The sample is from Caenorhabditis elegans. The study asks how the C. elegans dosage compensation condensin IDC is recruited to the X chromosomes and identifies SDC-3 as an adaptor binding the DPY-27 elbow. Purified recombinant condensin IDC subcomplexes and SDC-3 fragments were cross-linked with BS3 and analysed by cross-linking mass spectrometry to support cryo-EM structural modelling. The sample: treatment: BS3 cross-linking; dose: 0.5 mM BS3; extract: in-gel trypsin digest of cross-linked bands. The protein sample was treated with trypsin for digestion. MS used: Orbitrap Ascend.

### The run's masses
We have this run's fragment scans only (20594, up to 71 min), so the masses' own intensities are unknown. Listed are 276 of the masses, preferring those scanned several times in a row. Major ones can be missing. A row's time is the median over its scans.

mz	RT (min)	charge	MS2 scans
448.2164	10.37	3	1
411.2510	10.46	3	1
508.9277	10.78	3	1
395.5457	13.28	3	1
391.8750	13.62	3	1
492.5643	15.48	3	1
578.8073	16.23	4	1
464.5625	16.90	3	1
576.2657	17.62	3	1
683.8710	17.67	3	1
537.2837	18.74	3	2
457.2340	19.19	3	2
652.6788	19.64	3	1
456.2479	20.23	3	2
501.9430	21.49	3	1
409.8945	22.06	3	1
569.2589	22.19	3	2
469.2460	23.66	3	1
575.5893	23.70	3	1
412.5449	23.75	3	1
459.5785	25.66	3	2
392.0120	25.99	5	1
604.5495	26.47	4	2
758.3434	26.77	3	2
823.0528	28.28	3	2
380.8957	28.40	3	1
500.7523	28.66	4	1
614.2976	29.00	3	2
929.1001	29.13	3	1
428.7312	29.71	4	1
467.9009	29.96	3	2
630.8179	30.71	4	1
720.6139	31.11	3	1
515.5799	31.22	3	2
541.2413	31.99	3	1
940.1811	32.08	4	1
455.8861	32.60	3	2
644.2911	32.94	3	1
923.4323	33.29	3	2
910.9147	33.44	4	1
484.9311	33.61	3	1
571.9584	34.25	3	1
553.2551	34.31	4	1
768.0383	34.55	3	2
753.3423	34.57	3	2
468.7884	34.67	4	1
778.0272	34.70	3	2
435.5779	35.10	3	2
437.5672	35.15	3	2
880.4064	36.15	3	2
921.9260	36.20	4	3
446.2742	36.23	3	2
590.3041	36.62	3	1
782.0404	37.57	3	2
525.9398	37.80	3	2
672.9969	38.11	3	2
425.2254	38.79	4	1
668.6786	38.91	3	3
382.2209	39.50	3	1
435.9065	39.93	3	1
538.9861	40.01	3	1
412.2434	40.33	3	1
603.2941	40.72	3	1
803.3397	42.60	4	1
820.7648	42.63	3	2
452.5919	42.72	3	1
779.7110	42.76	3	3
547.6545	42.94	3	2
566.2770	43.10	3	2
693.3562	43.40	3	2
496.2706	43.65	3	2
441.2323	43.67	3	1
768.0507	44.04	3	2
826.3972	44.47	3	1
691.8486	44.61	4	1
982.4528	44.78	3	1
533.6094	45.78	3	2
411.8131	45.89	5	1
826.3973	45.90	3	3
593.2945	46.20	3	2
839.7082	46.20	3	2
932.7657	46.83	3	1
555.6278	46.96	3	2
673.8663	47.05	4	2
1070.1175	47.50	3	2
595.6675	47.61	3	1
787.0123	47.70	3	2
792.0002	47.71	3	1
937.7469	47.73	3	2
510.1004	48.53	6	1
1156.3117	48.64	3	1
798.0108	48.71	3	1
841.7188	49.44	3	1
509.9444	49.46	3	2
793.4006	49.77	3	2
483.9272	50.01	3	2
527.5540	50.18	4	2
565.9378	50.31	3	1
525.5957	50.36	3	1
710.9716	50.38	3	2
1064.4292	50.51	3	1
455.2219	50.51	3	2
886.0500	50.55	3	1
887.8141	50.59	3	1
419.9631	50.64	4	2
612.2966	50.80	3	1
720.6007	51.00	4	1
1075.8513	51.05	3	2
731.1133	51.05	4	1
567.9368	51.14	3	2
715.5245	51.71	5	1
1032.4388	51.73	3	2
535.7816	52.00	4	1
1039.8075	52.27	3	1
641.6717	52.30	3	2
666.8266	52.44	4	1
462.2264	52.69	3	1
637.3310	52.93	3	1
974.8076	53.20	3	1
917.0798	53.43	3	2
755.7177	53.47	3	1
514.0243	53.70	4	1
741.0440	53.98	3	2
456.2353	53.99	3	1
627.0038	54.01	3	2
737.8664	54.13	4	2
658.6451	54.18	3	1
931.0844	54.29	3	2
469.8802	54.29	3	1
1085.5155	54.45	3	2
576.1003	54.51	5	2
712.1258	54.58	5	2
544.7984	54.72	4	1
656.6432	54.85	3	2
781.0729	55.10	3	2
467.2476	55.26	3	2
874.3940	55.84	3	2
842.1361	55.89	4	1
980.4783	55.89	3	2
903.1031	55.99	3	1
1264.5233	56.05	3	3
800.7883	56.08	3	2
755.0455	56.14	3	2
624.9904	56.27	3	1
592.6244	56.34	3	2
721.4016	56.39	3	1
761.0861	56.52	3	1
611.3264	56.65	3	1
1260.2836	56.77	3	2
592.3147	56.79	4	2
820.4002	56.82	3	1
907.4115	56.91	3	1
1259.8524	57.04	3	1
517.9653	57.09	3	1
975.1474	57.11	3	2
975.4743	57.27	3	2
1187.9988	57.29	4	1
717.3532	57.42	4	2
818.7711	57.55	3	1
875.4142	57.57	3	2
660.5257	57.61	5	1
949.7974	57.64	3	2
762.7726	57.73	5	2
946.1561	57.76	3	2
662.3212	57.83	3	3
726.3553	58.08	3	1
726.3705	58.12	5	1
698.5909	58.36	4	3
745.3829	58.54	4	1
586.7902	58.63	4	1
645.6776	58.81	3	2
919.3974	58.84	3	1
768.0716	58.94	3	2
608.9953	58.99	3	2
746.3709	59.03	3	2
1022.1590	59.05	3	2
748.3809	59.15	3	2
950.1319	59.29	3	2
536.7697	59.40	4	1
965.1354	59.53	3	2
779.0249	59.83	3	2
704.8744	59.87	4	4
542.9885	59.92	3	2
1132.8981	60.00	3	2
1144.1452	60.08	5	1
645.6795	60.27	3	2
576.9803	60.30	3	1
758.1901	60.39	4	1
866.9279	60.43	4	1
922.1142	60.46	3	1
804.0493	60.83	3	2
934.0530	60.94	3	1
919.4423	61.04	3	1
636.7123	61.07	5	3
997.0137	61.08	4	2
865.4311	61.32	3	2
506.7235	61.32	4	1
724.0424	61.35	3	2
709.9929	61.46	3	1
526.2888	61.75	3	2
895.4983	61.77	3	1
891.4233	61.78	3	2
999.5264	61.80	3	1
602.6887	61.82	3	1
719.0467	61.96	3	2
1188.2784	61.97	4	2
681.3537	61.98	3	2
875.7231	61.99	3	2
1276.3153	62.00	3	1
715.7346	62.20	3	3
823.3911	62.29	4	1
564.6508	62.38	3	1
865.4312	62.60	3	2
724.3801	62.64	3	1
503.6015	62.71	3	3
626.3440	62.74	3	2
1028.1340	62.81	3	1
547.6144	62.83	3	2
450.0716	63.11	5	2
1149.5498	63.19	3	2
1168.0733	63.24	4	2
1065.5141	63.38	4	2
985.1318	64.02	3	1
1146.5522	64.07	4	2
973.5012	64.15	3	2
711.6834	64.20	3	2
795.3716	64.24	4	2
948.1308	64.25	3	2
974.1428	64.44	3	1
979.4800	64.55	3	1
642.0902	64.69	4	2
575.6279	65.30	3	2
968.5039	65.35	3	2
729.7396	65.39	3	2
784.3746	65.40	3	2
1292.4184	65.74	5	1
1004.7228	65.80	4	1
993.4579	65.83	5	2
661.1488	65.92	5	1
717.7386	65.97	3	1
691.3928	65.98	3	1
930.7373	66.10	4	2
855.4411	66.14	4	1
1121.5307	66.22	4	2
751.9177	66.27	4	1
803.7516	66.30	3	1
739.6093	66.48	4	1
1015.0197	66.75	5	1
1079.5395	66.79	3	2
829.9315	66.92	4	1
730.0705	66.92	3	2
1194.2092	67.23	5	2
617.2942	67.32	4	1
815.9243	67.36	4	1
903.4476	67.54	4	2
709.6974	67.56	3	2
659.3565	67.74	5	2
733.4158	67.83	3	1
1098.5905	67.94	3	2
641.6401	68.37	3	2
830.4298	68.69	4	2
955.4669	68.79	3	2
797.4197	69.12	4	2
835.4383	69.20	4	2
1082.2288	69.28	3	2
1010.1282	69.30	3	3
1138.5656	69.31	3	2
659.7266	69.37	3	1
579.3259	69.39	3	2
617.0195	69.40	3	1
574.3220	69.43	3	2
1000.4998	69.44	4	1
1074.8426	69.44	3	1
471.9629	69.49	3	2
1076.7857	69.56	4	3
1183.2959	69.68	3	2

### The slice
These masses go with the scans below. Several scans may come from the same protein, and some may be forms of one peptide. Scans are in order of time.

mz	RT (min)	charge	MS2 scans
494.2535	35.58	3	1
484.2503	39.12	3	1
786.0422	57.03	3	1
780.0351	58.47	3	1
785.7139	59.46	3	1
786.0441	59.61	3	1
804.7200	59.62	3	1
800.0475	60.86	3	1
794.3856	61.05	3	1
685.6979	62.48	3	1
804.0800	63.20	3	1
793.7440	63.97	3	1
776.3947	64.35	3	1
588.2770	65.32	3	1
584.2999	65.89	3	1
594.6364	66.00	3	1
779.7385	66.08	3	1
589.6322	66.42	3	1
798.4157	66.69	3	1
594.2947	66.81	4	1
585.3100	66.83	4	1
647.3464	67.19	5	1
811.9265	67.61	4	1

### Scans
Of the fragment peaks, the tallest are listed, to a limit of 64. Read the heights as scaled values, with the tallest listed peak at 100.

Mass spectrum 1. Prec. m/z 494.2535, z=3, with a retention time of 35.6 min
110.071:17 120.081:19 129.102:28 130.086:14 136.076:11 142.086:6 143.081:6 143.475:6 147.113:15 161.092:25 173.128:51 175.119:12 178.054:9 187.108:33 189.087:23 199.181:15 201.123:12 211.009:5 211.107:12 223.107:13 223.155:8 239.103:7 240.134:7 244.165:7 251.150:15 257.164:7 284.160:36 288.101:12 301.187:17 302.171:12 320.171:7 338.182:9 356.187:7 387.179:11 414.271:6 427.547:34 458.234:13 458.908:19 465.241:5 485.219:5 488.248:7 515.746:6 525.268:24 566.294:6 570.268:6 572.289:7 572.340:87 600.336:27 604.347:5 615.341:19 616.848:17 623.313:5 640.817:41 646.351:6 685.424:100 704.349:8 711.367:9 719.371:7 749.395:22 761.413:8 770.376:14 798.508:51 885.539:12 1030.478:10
Proposed peptides:
1. SIHLDGFK[+58.0055]SYQK | favoured
Protein: Mitotic chromosome and X-chromosome-associated protein mix-1 (mix-1, Q09591), if the peptide is right
What each peak is:
mz,ion
173.13,a2
640.82,y10++
427.55,y10+++
129.10,y1-H2O
525.27,y4
120.08,imm F
110.07,imm H
147.11,y1
130.09,y1-NH3
770.38,b7
458.23,y7++
201.12,b2
211.11,y3-NH3++
136.08,imm Y
1030.48,y8
711.37,y5
338.18,b3
356.19,y5++
572.29,y9++
320.17,b3-H2O
488.25,precursor-H2O+++
566.29,b5
515.75,y8++
465.24,y11+++
623.31,b6

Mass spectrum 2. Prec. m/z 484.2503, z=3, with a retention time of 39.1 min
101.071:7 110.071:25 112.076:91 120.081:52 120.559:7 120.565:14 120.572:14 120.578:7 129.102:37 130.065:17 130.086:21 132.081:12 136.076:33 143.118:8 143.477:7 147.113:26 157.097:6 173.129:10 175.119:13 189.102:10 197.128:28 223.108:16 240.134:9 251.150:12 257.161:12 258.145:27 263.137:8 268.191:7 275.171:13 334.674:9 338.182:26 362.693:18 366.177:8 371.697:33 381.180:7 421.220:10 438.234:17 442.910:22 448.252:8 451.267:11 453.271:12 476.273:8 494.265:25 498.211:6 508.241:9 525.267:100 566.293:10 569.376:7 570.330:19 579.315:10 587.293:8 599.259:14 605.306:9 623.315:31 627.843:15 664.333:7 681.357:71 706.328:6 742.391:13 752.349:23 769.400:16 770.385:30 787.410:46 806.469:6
Proposed peptides:
1. SIHLDGFK[+27.9949]SYQK | probable
Protein: Mitotic chromosome and X-chromosome-associated protein mix-1 (mix-1, Q09591)
What each peak is:
mz,ion
525.27,y4
681.36,y5
120.08,imm F
129.10,y1-H2O
136.08,imm Y
623.32,b6
770.39,b7
258.15,y2-NH3
147.11,y1
338.18,b3
110.07,imm H
130.09,y1-NH3
438.23,y3
275.17,y2
742.39,a7
251.15,internal IH
257.16,y2-H2O
451.27,b4
566.29,b5
173.13,a2
508.24,y4-NH3
605.31,b6-H2O
263.14,y4++
366.18,internal HLD
101.07,imm Q
664.33,y5-NH3

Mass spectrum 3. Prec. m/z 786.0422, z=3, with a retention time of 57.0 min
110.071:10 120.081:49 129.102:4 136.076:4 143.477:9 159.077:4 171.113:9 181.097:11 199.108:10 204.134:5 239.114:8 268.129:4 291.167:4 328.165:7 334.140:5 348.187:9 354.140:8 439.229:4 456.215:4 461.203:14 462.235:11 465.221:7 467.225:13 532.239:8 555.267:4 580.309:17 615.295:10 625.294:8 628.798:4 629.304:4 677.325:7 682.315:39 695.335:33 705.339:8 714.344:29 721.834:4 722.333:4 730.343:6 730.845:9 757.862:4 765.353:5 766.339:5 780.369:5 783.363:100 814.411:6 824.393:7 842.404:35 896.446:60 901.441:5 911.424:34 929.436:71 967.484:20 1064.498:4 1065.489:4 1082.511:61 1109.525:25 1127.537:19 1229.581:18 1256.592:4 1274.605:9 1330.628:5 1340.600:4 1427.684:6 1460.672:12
Proposed peptides:
1. HTDILDFSPTFN[+0.9840]AITGYNGSGK | secure
Protein: Mitotic chromosome and X-chromosome-associated protein mix-1 (mix-1, Q09591)
What each peak is:
mz,ion
783.36,y8
929.44,b8
1082.51,y11
896.45,y9
120.08,imm F
682.32,y7
842.40,b7
911.42,b8-H2O
695.34,b6
714.34,y14++
1109.53,b10-H2O
967.48,y10
1127.54,b10
1229.58,y12
580.31,b5
461.20,internal PTFN[+0.9840]
467.23,b4
1460.67,b13
462.24,y5
181.10,internal PT-H2O
110.07,imm H
615.30,y12++
199.11,internal PT
171.11,internal PT-CO
730.85,b13++
348.19,y4
1274.61,b11
705.34,y14-H2O++
239.11,b2
625.29,y6
532.24,internal PTFN[+0.9840]A
354.14,b3
465.22,b8++
824.39,b7-H2O
677.33,b6-H2O
1427.68,y14
814.41,a7
780.37,precursor-NH3+++
1330.63,y13
766.34,y8-NH3
765.35,y8-H2O
901.44,a8
204.13,y2
334.14,internal FN[+0.9840]A
159.08,internal TG
555.27,b10-H2O++
629.30,b11-H2O++ iso1
722.33,b13-H2O++ iso1
129.10,y1-H2O
757.86,y15++
1065.49,y11-NH3
136.08,imm Y
291.17,y3
1064.50,y11-H2O
456.22,b8-H2O++
721.83,b13-H2O++
628.80,b11-H2O++
439.23,a4
1256.59,b11-H2O

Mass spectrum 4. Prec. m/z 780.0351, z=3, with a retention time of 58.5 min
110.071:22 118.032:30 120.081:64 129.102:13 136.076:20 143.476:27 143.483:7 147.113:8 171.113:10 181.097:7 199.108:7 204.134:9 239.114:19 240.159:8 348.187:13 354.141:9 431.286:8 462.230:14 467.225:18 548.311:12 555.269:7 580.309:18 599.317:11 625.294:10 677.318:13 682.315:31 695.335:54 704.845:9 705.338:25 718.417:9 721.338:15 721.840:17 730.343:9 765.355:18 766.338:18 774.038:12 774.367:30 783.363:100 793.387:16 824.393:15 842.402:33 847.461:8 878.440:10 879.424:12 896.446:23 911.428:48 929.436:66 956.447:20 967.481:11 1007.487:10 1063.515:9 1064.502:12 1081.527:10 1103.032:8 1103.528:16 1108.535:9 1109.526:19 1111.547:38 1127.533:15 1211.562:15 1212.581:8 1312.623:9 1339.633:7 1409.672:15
Proposed peptides:
1. HTDILDFSPTFN[-17.0265]AITGYNGSGK | outside chance
Protein: Mitotic chromosome and X-chromosome-associated protein mix-1 (mix-1, Q09591), if the peptide is right
What each peak is:
mz,ion
783.36,y8
929.44,b8
120.08,imm F
695.34,b6
911.43,b8-H2O
842.40,b7
682.32,y7
774.37,precursor-NH3+++
705.34,y14++
896.45,y9
110.07,imm H
136.08,imm Y
1109.53,b10-H2O
239.11,b2
765.36,y8-H2O
766.34,y8-NH3
467.23,b4
580.31,b5
721.84,b13++
1127.53,b10
1211.56,y12
1409.67,y14
824.39,b7-H2O
462.23,y5
129.10,y1-H2O
677.32,b6-H2O
348.19,y4
774.04,precursor-H2O+++
1064.50,y11
879.42,y9-NH3
967.48,y10
171.11,internal PT-CO
878.44,y9-H2O
625.29,y6
204.13,y2
354.14,b3
1312.62,y13
147.11,y1
199.11,internal PT
555.27,b10-H2O++
181.10,internal PT-H2O

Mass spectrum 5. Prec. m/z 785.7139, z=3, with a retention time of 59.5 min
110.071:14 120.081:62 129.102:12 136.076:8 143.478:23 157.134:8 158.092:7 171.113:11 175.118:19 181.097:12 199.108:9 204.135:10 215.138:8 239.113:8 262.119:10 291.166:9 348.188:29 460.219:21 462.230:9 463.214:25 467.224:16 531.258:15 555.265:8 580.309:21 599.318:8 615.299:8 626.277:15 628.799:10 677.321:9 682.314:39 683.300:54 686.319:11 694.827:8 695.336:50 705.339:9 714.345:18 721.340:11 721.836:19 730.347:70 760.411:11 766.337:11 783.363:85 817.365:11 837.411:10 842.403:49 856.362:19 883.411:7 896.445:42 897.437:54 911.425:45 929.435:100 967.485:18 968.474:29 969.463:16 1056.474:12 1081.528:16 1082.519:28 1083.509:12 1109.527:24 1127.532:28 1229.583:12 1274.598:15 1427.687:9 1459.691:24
Against scan 3, the neutral mass is about 0.98 Da lighter. Shared peaks include scan 3's y2, y3, y4, y5, y7, y8, y9 and y10. Shifted by that mass, divided by the ion's charge: that scan's b13 to 1459.69, b13++ to 730.35, y11 to 1081.53.
Proposed peptides:
1. HTDILDFSPTFNAITGYNGSGK | secure
Protein: Mitotic chromosome and X-chromosome-associated protein mix-1 (mix-1, Q09591)
What each peak is:
mz,ion
929.44,b8
783.36,y8
730.35,b13++
120.08,imm F
695.34,b6
842.40,b7
911.43,b8-H2O
896.45,y9
682.31,y7
348.19,y4
1127.53,b10
463.21,internal LDFS
1109.53,y21++
1459.69,b13
580.31,b5
460.22,internal PTFN
721.84,b13-NH3++
967.49,y10
467.22,b4
1081.53,y11
1274.60,b11
531.26,internal PTFNA
110.07,imm H
129.10,y1-H2O
181.10,internal PT-H2O
721.34,b13-H2O++
766.34,y8-NH3
686.32,b12-NH3++
171.11,internal PT-CO
262.12,internal FN
628.80,b11-H2O++
837.41,b15++
204.14,y2
677.32,b6-H2O
462.23,y5
705.34,y14-NH3++
291.17,y3
199.11,internal PT
694.83,b12++
239.11,b2
136.08,imm Y
555.27,b10-H2O++
215.14,internal IT

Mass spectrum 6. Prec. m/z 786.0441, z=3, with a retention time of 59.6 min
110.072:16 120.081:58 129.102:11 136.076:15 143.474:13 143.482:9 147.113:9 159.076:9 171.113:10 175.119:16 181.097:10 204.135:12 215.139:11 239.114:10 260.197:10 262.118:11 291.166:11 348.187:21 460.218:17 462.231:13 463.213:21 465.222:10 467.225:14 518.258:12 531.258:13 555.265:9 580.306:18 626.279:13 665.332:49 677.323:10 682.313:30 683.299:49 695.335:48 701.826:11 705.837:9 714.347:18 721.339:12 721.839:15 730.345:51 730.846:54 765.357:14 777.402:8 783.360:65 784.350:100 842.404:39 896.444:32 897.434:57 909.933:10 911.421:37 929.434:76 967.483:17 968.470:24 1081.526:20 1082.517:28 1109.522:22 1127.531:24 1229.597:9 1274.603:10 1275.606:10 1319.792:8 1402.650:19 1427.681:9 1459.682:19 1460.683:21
Same precursor as scan 3, but 3 min later. A modification may sit on another residue here, which would move the fragments between the two sites. Shared peaks include that scan's b10, b11, y2, y3, y4, y11, y14 and y14++.
Proposed peptides:
1. HTDILDFSPTFNAITGYN[+0.9840]GSGK | probable
Protein: Mitotic chromosome and X-chromosome-associated protein mix-1 (mix-1, Q09591)
What each peak is:
mz,ion
784.35,y8
929.43,b8
120.08,imm F
897.43,y9
730.85,b13++ iso1
730.35,b13++
683.30,y7
695.34,b6
842.40,b7
911.42,b8-H2O
1082.52,y11
1127.53,b10
968.47,y10
1109.52,b10-H2O
348.19,y4
463.21,y5
1460.68,b13 iso1
1459.68,b13
580.31,b5
714.35,y14++
460.22,internal PTFN
110.07,imm H
721.84,b13-NH3++
136.08,imm Y
467.23,b4
531.26,internal PTFNA
626.28,y6
721.34,b13-H2O++
204.14,y2
129.10,y1-H2O
262.12,internal FN
291.17,y3
215.14,internal IT
1275.61,b11 iso1
465.22,b8++
677.32,b6-H2O
239.11,b2
1274.60,b11
159.08,internal TG
705.84,y14-NH3++
147.11,y1
555.27,b10-H2O++
1427.68,y14

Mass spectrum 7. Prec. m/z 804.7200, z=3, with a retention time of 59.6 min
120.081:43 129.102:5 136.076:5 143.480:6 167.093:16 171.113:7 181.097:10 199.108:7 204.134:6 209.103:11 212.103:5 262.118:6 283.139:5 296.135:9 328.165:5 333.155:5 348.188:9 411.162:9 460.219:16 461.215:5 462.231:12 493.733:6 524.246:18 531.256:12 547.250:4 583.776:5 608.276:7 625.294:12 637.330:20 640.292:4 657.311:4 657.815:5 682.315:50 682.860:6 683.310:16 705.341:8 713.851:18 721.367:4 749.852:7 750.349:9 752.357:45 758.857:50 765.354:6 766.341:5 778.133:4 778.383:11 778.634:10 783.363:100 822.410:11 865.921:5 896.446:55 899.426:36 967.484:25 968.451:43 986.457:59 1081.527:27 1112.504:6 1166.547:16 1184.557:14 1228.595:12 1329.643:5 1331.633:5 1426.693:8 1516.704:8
Against scan 5, the neutral mass is about 57.02 Da heavier. Shared peaks include scan 5's y2, y4, y5, y7, y8, y9, y10 and y11. Moved by the same mass: scan 5's b2 to 296.14, b4 to 524.25, b5 to 637.33, b6 to 752.36, b7 to 899.43.
Proposed peptides:
1. H[+57.0215]TDILDFSPTFNAITGYNGSGK | favoured
Protein: Mitotic chromosome and X-chromosome-associated protein mix-1 (mix-1, Q09591), if the peptide is right
What each peak is:
mz,ion
783.36,y8
986.46,b8
896.45,y9
682.32,y7
758.86,b13++
752.36,b6
968.45,b8-H2O
120.08,imm F
899.43,b7
1081.53,y11
967.48,y10
637.33,b5
524.25,b4
713.85,y14++
167.09,a1
460.22,internal PTFN
1166.55,b10-H2O
1184.56,b10
462.23,y5
531.26,internal PTFNA
625.29,y6
1228.60,y12
181.10,internal PT-H2O
348.19,y4
411.16,b3
296.14,b2
750.35,b13-NH3++
1426.69,y14
705.34,y14-NH3++
1516.70,b13
749.85,b13-H2O++
171.11,internal PT-CO
199.11,internal PT
765.35,y8-H2O
262.12,internal FN
204.13,y2
493.73,b8++
333.16,internal FNA
865.92,b15++
129.10,y1-H2O
136.08,imm Y
583.78,b10-H2O++
1331.63,b11
1329.64,y13
657.82,b11-H2O++ iso1
766.34,y8-NH3
657.31,b11-H2O++

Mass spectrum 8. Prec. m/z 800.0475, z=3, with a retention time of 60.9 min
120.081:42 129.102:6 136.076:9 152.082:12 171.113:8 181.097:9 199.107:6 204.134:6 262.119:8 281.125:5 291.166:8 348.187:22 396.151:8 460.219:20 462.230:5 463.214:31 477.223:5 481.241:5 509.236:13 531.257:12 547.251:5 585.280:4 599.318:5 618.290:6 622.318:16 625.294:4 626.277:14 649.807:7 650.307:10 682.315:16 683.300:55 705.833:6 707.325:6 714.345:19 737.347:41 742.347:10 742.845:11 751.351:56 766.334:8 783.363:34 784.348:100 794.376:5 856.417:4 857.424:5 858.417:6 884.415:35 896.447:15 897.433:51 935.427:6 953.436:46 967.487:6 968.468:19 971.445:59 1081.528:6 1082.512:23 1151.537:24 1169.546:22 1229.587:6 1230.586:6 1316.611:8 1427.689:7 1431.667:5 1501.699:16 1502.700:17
Proposed peptides: not identified

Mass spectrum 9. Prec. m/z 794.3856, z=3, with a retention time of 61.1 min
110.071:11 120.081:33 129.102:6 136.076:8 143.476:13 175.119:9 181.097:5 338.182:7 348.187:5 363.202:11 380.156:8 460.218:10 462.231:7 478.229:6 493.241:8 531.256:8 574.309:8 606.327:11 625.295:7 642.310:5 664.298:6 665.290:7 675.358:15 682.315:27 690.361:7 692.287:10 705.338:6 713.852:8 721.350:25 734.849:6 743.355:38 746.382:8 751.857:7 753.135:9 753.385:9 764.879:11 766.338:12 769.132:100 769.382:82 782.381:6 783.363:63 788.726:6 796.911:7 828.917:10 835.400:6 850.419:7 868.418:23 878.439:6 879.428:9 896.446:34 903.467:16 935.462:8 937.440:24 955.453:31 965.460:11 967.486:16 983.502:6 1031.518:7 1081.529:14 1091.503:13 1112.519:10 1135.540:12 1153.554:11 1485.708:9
Proposed peptides: unidentified

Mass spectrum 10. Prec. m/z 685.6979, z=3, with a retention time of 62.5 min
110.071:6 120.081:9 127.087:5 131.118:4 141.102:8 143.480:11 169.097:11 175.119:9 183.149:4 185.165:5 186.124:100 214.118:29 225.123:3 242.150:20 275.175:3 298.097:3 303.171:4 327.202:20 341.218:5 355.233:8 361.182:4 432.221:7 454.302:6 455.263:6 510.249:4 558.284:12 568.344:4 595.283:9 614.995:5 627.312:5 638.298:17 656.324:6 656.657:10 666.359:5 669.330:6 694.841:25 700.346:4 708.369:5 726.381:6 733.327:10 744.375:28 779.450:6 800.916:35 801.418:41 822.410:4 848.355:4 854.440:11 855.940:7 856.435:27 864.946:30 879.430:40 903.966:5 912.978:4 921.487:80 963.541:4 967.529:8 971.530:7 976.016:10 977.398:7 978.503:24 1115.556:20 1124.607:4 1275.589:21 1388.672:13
Proposed peptides:
1. NVLQLVIC[+57.0215]HVGNLYAGER | favoured
What each peak is:
mz,ion
186.12,a2
921.49,y16++
801.42,y14++ iso1
879.43,y8
800.92,y14++
864.95,y15++
214.12,b2
744.38,y13++
856.44,y15-NH3++
694.84,y12++
978.50,y9
1275.59,y11
242.15,internal LQ
1115.56,y10
327.20,b3
638.30,y11++
1388.67,y12
558.28,y10++
175.12,y1
595.28,y5
355.23,internal LQL
855.94,y15-H2O++
432.22,y4
454.30,internal VLQL
110.07,imm H
455.26,b4
708.37,y6
341.22,internal VLQ
568.34,b5
822.41,y7
912.98,y16-NH3++
361.18,y3
510.25,internal VIC[+57.0215]H
298.10,internal C[+57.0215]H

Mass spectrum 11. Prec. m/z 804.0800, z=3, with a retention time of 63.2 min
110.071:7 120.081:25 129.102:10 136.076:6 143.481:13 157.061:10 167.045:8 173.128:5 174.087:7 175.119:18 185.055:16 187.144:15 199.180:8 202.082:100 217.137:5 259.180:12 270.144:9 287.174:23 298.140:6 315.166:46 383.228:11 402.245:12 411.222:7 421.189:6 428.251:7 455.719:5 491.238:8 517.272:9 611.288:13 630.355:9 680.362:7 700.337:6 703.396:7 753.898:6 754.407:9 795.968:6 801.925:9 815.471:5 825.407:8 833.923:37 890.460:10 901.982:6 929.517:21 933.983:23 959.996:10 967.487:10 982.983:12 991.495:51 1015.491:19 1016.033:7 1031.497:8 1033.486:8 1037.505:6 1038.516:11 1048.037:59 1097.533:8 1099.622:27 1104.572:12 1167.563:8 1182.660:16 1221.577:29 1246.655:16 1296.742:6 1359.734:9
Proposed peptides:
1. SNILDSIC[+57.0215]FIM[+15.9949]GINK[+58.0055]LDNIR | outside chance
Protein: Mitotic chromosome and X-chromosome-associated protein mix-1 (mix-1, Q09591), if the peptide is right
What each peak is:
mz,ion
202.08,b2
315.17,b3
120.08,imm F
287.17,a3
175.12,y1
185.06,b2-NH3
402.25,y3
982.98,y16-H2O++
517.27,y4
630.36,y5
754.41,y12++
825.41,y13-H2O++
411.22,b4-NH3
174.09,a2
428.25,b4
421.19,internal IC[+57.0215]F
298.14,b3-NH3

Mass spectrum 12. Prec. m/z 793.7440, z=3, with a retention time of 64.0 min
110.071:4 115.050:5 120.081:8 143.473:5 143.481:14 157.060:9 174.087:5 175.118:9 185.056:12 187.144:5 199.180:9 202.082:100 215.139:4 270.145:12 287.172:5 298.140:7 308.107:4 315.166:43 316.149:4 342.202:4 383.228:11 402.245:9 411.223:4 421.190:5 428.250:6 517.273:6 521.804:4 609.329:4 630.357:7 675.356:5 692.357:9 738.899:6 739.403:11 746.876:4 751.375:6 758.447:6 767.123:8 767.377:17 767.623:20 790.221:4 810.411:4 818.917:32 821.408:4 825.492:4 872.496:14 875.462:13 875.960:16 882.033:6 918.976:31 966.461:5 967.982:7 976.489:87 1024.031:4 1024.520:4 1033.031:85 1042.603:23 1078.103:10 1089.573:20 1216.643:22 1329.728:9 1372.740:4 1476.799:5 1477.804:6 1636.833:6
Proposed peptides: no reliable match

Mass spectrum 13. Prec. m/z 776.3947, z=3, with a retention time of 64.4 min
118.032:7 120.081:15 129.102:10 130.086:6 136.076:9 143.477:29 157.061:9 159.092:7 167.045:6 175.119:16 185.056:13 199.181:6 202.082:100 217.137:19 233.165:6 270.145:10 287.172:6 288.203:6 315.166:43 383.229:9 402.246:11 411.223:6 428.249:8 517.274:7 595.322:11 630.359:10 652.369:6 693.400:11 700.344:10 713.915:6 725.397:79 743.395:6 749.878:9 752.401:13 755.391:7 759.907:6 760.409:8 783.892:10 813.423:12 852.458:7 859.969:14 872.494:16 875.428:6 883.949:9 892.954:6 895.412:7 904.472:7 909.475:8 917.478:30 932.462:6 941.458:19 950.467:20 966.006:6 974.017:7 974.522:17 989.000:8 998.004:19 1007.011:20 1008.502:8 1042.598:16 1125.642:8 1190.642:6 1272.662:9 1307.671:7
Proposed peptides:
1. SNILDSIC[+47.9847]FIMGINKLDNIR | favoured
Protein: Mitotic chromosome and X-chromosome-associated protein mix-1 (mix-1, Q09591), if the peptide is right
What each peak is:
mz,ion
202.08,b2
315.17,b3
1007.01,y17++
950.47,y16++
941.46,y16-H2O++
998.00,y17-H2O++
175.12,y1
872.49,y7
1042.60,y9
120.08,imm F
185.06,b2-NH3
402.25,y3
630.36,y5
783.89,y13-H2O++
883.95,y15-H2O++
428.25,b4
517.27,y4
287.17,a3
892.95,y15++
288.20,y2
411.22,b4-NH3
743.40,b7

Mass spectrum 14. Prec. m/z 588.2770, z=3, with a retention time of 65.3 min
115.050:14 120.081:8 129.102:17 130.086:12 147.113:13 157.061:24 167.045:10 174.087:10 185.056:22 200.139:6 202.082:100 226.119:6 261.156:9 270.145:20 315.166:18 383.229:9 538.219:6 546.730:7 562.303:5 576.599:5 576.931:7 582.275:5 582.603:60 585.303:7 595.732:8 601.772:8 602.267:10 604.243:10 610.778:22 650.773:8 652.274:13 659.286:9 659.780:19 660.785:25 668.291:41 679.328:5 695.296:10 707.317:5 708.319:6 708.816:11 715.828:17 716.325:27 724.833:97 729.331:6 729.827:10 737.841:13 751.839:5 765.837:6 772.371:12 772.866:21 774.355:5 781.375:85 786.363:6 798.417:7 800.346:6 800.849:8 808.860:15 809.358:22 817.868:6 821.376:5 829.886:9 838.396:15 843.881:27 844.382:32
Proposed peptides:
1. SNILDSIC[+57.0215]FIMGINK plus a calcium ion in place of two protons (+37.947 Da), site not determined | probable
Protein: Mitotic chromosome and X-chromosome-associated protein mix-1 (mix-1, Q09591)
What each peak is:
mz,ion
202.08,b2
724.83,y12++
781.38,y13++
582.60,precursor-NH3+++
668.29,y11++
716.33,y12-NH3++
185.06,b2-NH3
772.87,y13-NH3++
659.78,y11-NH3++
315.17,b3
715.83,y12-H2O++
129.10,y1-H2O
838.40,y14++
147.11,y1
130.09,y1-NH3
772.37,y13-H2O++
174.09,a2
829.89,y14-NH3++
659.29,y11-H2O++
261.16,y2
120.08,imm F
582.28,precursor-H2O+++
562.30,y5

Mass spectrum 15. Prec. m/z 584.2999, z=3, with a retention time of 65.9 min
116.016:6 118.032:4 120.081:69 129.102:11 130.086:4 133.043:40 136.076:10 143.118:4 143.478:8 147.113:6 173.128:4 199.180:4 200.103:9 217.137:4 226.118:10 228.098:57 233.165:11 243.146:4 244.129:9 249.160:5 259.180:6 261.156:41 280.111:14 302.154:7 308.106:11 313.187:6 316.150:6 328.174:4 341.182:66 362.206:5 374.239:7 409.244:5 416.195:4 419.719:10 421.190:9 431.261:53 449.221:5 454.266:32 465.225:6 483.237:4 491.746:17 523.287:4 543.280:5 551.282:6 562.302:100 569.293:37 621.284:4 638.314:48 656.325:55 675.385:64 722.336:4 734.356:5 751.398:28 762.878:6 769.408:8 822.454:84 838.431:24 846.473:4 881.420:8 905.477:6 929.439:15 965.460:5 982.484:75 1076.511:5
Against scan 14, the neutral mass is about 11.93 Da lighter. Shared peaks include scan 14's y1, y2 and y5.
Proposed peptides:
1. [+26.0157]-SNILDSIC[+57.0215]FIMGINK | probable
Protein: Mitotic chromosome and X-chromosome-associated protein mix-1 (mix-1, Q09591)
What each peak is:
mz,ion
562.30,y5
822.45,y7
982.48,y8
120.08,imm F
341.18,b3
675.39,y6
228.10,b2
656.33,b6
431.26,y4
638.31,b6-H2O
261.16,y2
133.04,imm C(cam)
569.29,b5
454.27,b4
751.40,b7-H2O
491.75,y8++
929.44,b8
280.11,internal C[+57.0215]F-CO
129.10,y1-H2O
308.11,internal C[+57.0215]F
244.13,y2-NH3
200.10,a2
421.19,internal IC[+57.0215]F
769.41,b7
302.15,internal IMG
374.24,y3
147.11,y1
551.28,b5-H2O
313.19,a3
316.15,internal LDS
965.46,y8-NH3
1076.51,b9
449.22,internal FIMG
130.09,y1-NH3
243.15,y2-H2O
483.24,y8-NH3++
416.20,internal MGIN

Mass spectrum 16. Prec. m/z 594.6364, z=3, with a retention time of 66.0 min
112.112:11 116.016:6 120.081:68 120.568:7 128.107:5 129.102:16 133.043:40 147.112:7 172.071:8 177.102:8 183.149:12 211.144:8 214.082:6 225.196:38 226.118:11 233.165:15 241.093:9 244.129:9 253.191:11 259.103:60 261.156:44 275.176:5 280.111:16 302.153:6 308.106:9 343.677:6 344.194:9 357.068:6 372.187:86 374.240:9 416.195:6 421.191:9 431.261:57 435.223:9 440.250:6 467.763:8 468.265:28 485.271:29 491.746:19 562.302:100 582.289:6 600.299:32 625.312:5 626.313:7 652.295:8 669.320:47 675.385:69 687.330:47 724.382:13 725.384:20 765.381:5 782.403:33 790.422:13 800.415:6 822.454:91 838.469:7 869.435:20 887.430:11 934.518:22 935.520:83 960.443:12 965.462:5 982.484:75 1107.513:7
Compared with scan 14, the neutral mass is about 19.08 Da heavier. Recurring here: scan 14's y1, y2 and y5.
Proposed peptides:
1. [+57.0215]-SNILDSIC[+57.0215]FIMGINK | favoured
Protein: Mitotic chromosome and X-chromosome-associated protein mix-1 (mix-1, Q09591), if the peptide is right
What each peak is:
mz,ion
562.30,y5
822.45,y7
372.19,b3
982.48,y8
675.39,y6
120.08,imm F
259.10,b2
431.26,y4
669.32,b6-H2O
687.33,b6
261.16,y2
133.04,imm C(cam)
782.40,b7-H2O
600.30,b5
485.27,b4
491.75,y8++
129.10,y1-H2O
280.11,internal C[+57.0215]F-CO
960.44,b8
244.13,y2-NH3
374.24,y3
241.09,b2-H2O
421.19,internal IC[+57.0215]F
344.19,a3
308.11,internal C[+57.0215]F
1107.51,b9
147.11,y1
302.15,internal IMG
800.42,b7
582.29,b5-H2O
416.20,internal MGIN
965.46,y8-NH3

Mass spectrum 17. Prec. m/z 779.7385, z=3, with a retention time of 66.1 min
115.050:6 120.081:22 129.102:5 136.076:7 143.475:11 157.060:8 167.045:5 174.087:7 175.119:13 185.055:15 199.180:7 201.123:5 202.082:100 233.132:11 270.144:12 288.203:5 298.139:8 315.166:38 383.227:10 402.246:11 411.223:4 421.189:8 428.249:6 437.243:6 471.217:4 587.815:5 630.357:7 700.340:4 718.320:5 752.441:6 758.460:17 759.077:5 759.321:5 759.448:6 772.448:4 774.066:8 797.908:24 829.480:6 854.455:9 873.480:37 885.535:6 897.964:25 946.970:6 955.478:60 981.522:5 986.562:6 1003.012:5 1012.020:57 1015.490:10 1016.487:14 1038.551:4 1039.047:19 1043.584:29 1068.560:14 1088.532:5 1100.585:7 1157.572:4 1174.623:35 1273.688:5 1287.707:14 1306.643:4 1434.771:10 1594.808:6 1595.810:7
Relative to scan 14, the neutral mass is about 574.38 Da heavier. Shared peaks include scan 14's b2 and b3. Moved by the same mass, divided by the ion's charge: scan 14's y11++ to 955.48 (y16++ here), y12++ to 1012.02 (y17++ here), y13++ to 1068.56 (y18++ here).
Proposed peptides:
1. SNILDSIC[+57.0215]FIMGIN[+0.9840]KLDNIR | secure
Protein: Mitotic chromosome and X-chromosome-associated protein mix-1 (mix-1, Q09591)
What each peak is:
mz,ion
202.08,b2
955.48,y16++
1012.02,y17++
315.17,b3
873.48,y7
1174.62,y10
1043.58,y9
897.96,y15++
797.91,y13++
120.08,imm F
185.06,b2-NH3
1287.71,y11
1068.56,y18++
175.12,y1
402.25,y3
1434.77,y12
854.46,y14++
421.19,internal IC[+57.0215]F
774.07,precursor-NH3+++
298.14,b3-NH3
630.36,y5
174.09,a2
1595.81,y13 iso1
1594.81,y13
428.25,b4
946.97,y16-NH3++
437.24,y7++
986.56,y8
587.82,y10++
1003.01,y17-H2O++
201.12,internal SI
288.20,y2
411.22,b4-NH3

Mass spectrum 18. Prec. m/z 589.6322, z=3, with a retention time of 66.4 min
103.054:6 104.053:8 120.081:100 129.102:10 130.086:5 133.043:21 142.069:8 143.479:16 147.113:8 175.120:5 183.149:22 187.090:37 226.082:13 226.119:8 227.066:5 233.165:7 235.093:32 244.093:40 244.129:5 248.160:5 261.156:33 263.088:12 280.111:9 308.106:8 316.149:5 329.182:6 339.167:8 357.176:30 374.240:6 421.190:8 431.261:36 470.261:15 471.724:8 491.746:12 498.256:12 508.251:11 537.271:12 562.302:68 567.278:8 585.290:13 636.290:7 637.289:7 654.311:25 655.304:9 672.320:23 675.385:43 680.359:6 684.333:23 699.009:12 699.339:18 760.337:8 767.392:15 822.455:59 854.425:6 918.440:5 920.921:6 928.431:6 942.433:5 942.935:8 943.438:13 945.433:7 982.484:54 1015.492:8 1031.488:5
Relative to scan 14, this peptide measures about 4.07 Da heavier. The peaks in common include that scan's y1, y2 and y5.
Proposed peptides:
1. [+42.0106]-SNILDSIC[+57.0215]FIMGINK | favoured
Protein: Mitotic chromosome and X-chromosome-associated protein mix-1 (mix-1, Q09591), if the peptide is right
What each peak is:
mz,ion
120.08,imm F
562.30,y5
822.46,y7
982.48,y8
675.39,y6
244.09,b2
431.26,y4
261.16,y2
357.18,b3
654.31,b6-H2O
672.32,b6
133.04,imm C(cam)
767.39,b7-H2O
470.26,b4
226.08,b2-H2O
585.29,b5
491.75,y8++
129.10,y1-H2O
280.11,internal C[+57.0215]F-CO
567.28,b5-H2O
339.17,b3-H2O
147.11,y1
308.11,internal C[+57.0215]F
421.19,internal IC[+57.0215]F
104.05,imm M
945.43,b8
329.18,a3
374.24,y3
316.15,internal LDS
130.09,y1-NH3
244.13,y2-NH3
227.07,b2-NH3

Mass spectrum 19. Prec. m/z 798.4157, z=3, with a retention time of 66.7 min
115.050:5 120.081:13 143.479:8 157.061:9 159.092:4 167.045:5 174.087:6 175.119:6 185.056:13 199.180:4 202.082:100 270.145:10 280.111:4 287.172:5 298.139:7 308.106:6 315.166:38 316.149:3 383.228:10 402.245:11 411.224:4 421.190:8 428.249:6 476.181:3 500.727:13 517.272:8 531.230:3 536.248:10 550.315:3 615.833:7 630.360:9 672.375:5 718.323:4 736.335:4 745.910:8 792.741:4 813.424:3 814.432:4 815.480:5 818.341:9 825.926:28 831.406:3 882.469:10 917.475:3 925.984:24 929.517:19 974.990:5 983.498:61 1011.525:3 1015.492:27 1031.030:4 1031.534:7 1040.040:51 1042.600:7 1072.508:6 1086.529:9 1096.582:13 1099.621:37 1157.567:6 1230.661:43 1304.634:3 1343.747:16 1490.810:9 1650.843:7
Against scan 17, this peptide measures about 56.03 Da heavier. The peaks in common include scan 17's b2, b3, b4, y1, y3 and y5. Moved by the same mass, divided by the ion's charge: scan 17's y7 to 929.52, y8 to 1042.60, y9 to 1099.62, y10 to 1230.66, y10++ to 615.83.
Proposed peptides:
1. SNILDSIC[+57.0215]FIMGINK[+57.0215]LDNIR | probable
Protein: Mitotic chromosome and X-chromosome-associated protein mix-1 (mix-1, Q09591)
What each peak is:
mz,ion
202.08,b2
983.50,y16++
1040.04,y17++
1230.66,y10
315.17,b3
1099.62,y9
825.93,y13++
925.98,y15++
929.52,y7
1343.75,y11
1096.58,y18++
120.08,imm F
185.06,b2-NH3
402.25,y3
882.47,y14++
1490.81,y12
630.36,y5
745.91,y12++
517.27,y4
421.19,internal IC[+57.0215]F
298.14,b3-NH3
1042.60,y8
1650.84,y13
1031.53,y17-NH3++
615.83,y10++
174.09,a2
308.11,internal C[+57.0215]F
175.12,y1
428.25,b4
974.99,y16-NH3++
287.17,a3
672.38,y11++
815.48,y6
1031.03,y17-H2O++
792.74,precursor-NH3+++
280.11,internal C[+57.0215]F-CO
411.22,b4-NH3
917.48,y15-NH3++
316.15,internal LDS
550.32,y9++
476.18,internal DSIC[+57.0215]

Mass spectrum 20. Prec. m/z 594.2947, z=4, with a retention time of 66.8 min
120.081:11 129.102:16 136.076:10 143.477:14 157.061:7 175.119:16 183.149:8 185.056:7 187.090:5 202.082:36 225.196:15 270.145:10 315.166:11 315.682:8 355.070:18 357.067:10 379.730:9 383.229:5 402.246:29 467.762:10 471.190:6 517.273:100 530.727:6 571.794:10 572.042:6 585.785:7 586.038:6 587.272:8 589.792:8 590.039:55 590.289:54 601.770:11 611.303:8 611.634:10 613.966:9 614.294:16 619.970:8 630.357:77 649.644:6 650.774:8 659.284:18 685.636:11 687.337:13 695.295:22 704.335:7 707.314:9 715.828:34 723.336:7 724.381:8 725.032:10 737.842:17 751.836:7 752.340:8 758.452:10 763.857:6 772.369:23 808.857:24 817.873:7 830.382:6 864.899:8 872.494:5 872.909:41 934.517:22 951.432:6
Proposed peptides:
1. SNILDSIC[+57.0215]FIMGINKLDNIR with a calcium ion in place of two protons (+37.947 Da) (unlocalised) | uncertain
Protein: Mitotic chromosome and X-chromosome-associated protein mix-1 (mix-1, Q09591), if the peptide is right
What each peak is:
mz,ion
517.27,y4
630.36,y5
590.04,precursor-NH3++++
590.29,precursor-NH3++++ iso1
872.91,b15++
202.08,b2
402.25,y3
175.12,y1
687.34,y17+++
120.08,imm F
315.17,b3
758.45,y6
725.03,y18+++
379.73,y6++
589.79,precursor-H2O++++
315.68,y5++
185.06,b2-NH3
649.64,y16+++
872.49,y7

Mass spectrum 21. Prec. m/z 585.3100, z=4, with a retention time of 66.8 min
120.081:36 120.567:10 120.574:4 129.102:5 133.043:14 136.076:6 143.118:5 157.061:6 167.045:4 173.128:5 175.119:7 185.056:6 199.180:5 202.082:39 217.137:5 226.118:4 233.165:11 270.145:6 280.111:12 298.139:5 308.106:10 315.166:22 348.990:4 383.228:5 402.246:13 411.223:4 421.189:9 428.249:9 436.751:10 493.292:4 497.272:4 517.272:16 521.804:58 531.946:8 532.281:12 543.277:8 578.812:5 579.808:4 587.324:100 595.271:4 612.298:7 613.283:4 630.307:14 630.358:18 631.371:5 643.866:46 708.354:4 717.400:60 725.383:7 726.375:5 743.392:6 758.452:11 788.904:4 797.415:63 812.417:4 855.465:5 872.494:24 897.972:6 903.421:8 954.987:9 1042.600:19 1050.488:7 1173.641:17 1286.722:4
Proposed peptides:
1. SNILDSIC[+57.0215]FIMGINKLDNIR isolated at M+2 | secure
Protein: Mitotic chromosome and X-chromosome-associated protein mix-1 (mix-1, Q09591)
What each peak is:
mz,ion
587.32,y10++
797.42,y13++
717.40,y12++
521.80,y9++
643.87,y11++
202.08,b2
120.08,imm F
872.49,y7
315.17,b3
1042.60,y9
630.36,y5
1173.64,y10
517.27,y4
630.31,b6
133.04,imm C(cam)
402.25,y3
532.28,y13+++ iso1
280.11,internal C[+57.0215]F-CO
758.45,y6
436.75,y7++
308.11,internal C[+57.0215]F
421.19,internal IC[+57.0215]F
428.25,b4
954.99,y16++
903.42,b8
531.95,y13+++
543.28,b5
725.38,b7-H2O
612.30,b6-H2O
1050.49,b9
175.12,y1
743.39,b7
185.06,b2-NH3
298.14,b3-NH3
578.81,y10-NH3++
855.47,y7-NH3
411.22,b4-NH3
493.29,y8++
613.28,b6-NH3
1286.72,y11
788.90,y13-NH3++

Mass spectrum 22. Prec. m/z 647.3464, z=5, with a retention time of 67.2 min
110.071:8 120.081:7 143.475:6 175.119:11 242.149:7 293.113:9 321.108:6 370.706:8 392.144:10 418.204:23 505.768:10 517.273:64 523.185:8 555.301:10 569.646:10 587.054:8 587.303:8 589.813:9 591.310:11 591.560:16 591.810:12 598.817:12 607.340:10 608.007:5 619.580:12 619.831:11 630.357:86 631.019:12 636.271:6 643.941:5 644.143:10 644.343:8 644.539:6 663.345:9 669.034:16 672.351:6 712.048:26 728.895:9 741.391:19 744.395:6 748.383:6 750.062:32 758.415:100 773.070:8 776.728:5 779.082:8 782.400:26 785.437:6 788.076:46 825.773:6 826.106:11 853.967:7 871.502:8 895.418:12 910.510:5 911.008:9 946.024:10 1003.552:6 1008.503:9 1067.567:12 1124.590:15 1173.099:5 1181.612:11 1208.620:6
Proposed peptides:
1. MGETVRPSSIVSVLLHIANENNLQIVQDR | favoured
What each peak is:
mz,ion
758.42,y6
630.36,y5
517.27,y4
788.08,b22+++
750.06,b21+++
712.05,b20+++
418.20,y3
741.39,y6-NH3
669.03,b19+++
1124.59,b21++
631.02,b18+++
1067.57,b20++
175.12,y1
1181.61,b22++
826.11,b23+++ iso1
569.65,b16+++
644.14,precursor-NH3^5 iso1
946.02,b18++
607.34,b17+++
911.01,b17++ iso1
663.35,b13-H2O++
728.90,b14++
110.07,imm H
871.50,y7
644.34,precursor-NH3^5 iso2
370.71,y6-H2O++
853.97,b16++
242.15,internal LQ
644.54,precursor-NH3^5 iso3
825.77,b23+++
672.35,b13++
785.44,b15++
910.51,b17++
643.94,precursor-NH3^5
1173.10,b22-NH3++

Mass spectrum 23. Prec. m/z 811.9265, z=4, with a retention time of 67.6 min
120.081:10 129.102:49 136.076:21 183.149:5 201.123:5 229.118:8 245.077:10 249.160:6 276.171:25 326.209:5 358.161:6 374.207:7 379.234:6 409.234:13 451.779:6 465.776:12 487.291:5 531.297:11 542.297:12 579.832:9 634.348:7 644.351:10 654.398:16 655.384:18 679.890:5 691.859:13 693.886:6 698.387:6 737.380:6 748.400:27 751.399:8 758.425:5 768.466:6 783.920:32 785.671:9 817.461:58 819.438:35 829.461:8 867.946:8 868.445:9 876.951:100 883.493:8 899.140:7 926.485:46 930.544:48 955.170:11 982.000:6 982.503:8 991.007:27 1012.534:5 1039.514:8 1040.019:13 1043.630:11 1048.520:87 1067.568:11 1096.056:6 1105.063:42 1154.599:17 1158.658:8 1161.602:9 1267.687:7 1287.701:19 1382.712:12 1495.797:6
Proposed peptides: no confident match

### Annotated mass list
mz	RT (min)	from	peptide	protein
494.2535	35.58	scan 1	SIHLDGFK[+58.0055]SYQK (uncertain)	mix-1, if the peptide is right
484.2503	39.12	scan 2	SIHLDGFK[+27.9949]SYQK	mix-1
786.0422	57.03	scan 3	HTDILDFSPTFN[+0.9840]AITGYNGSGK	mix-1
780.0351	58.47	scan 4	HTDILDFSPTFN[-17.0265]AITGYNGSGK (only a guess)	mix-1, if the peptide is right
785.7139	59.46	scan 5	HTDILDFSPTFNAITGYNGSGK	mix-1
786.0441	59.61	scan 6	HTDILDFSPTFNAITGYN[+0.9840]GSGK	mix-1
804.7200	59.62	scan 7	H[+57.0215]TDILDFSPTFNAITGYNGSGK (uncertain)	mix-1, if the peptide is right
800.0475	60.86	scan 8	unknown	-
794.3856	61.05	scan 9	unknown	-
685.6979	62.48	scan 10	NVLQLVIC[+57.0215]HVGNLYAGER (uncertain)	-
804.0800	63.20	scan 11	SNILDSIC[+57.0215]FIM[+15.9949]GINK[+58.0055]LDNIR (only a guess)	mix-1, if the peptide is right
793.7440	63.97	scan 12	unknown	-
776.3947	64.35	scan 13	SNILDSIC[+47.9847]FIMGINKLDNIR (uncertain)	mix-1, if the peptide is right
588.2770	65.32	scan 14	SNILDSIC[+57.0215]FIMGINK with a calcium ion in place of two protons (+37.947 Da) (unlocalised)	mix-1
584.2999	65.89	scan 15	[+26.0157]-SNILDSIC[+57.0215]FIMGINK	mix-1
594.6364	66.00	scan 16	[+57.0215]-SNILDSIC[+57.0215]FIMGINK (uncertain)	mix-1, if the peptide is right
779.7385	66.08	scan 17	SNILDSIC[+57.0215]FIMGIN[+0.9840]KLDNIR	mix-1
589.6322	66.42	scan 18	[+42.0106]-SNILDSIC[+57.0215]FIMGINK (uncertain)	mix-1, if the peptide is right
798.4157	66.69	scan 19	SNILDSIC[+57.0215]FIMGINK[+57.0215]LDNIR	mix-1
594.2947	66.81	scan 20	SNILDSIC[+57.0215]FIMGINKLDNIR and a calcium ion in place of two protons (+37.947 Da), position not fixed by the fragments (only a guess)	mix-1, if the peptide is right
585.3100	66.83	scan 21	SNILDSIC[+57.0215]FIMGINKLDNIR isolated at M+2	mix-1
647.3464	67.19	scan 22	MGETVRPSSIVSVLLHIANENNLQIVQDR (uncertain)	-
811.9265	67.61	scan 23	unknown	-

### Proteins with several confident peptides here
- Scans 2, 3, 5, 6, 14, 15, 17, 19 and 21: 4 peptides of Mitotic chromosome and X-chromosome-associated protein mix-1 (mix-1, Q09591). These scans cover residues 5-58 of its 1244 residues. Scans 1, 4, 7, 11, 13, 16, 18 and 20 may belong here too.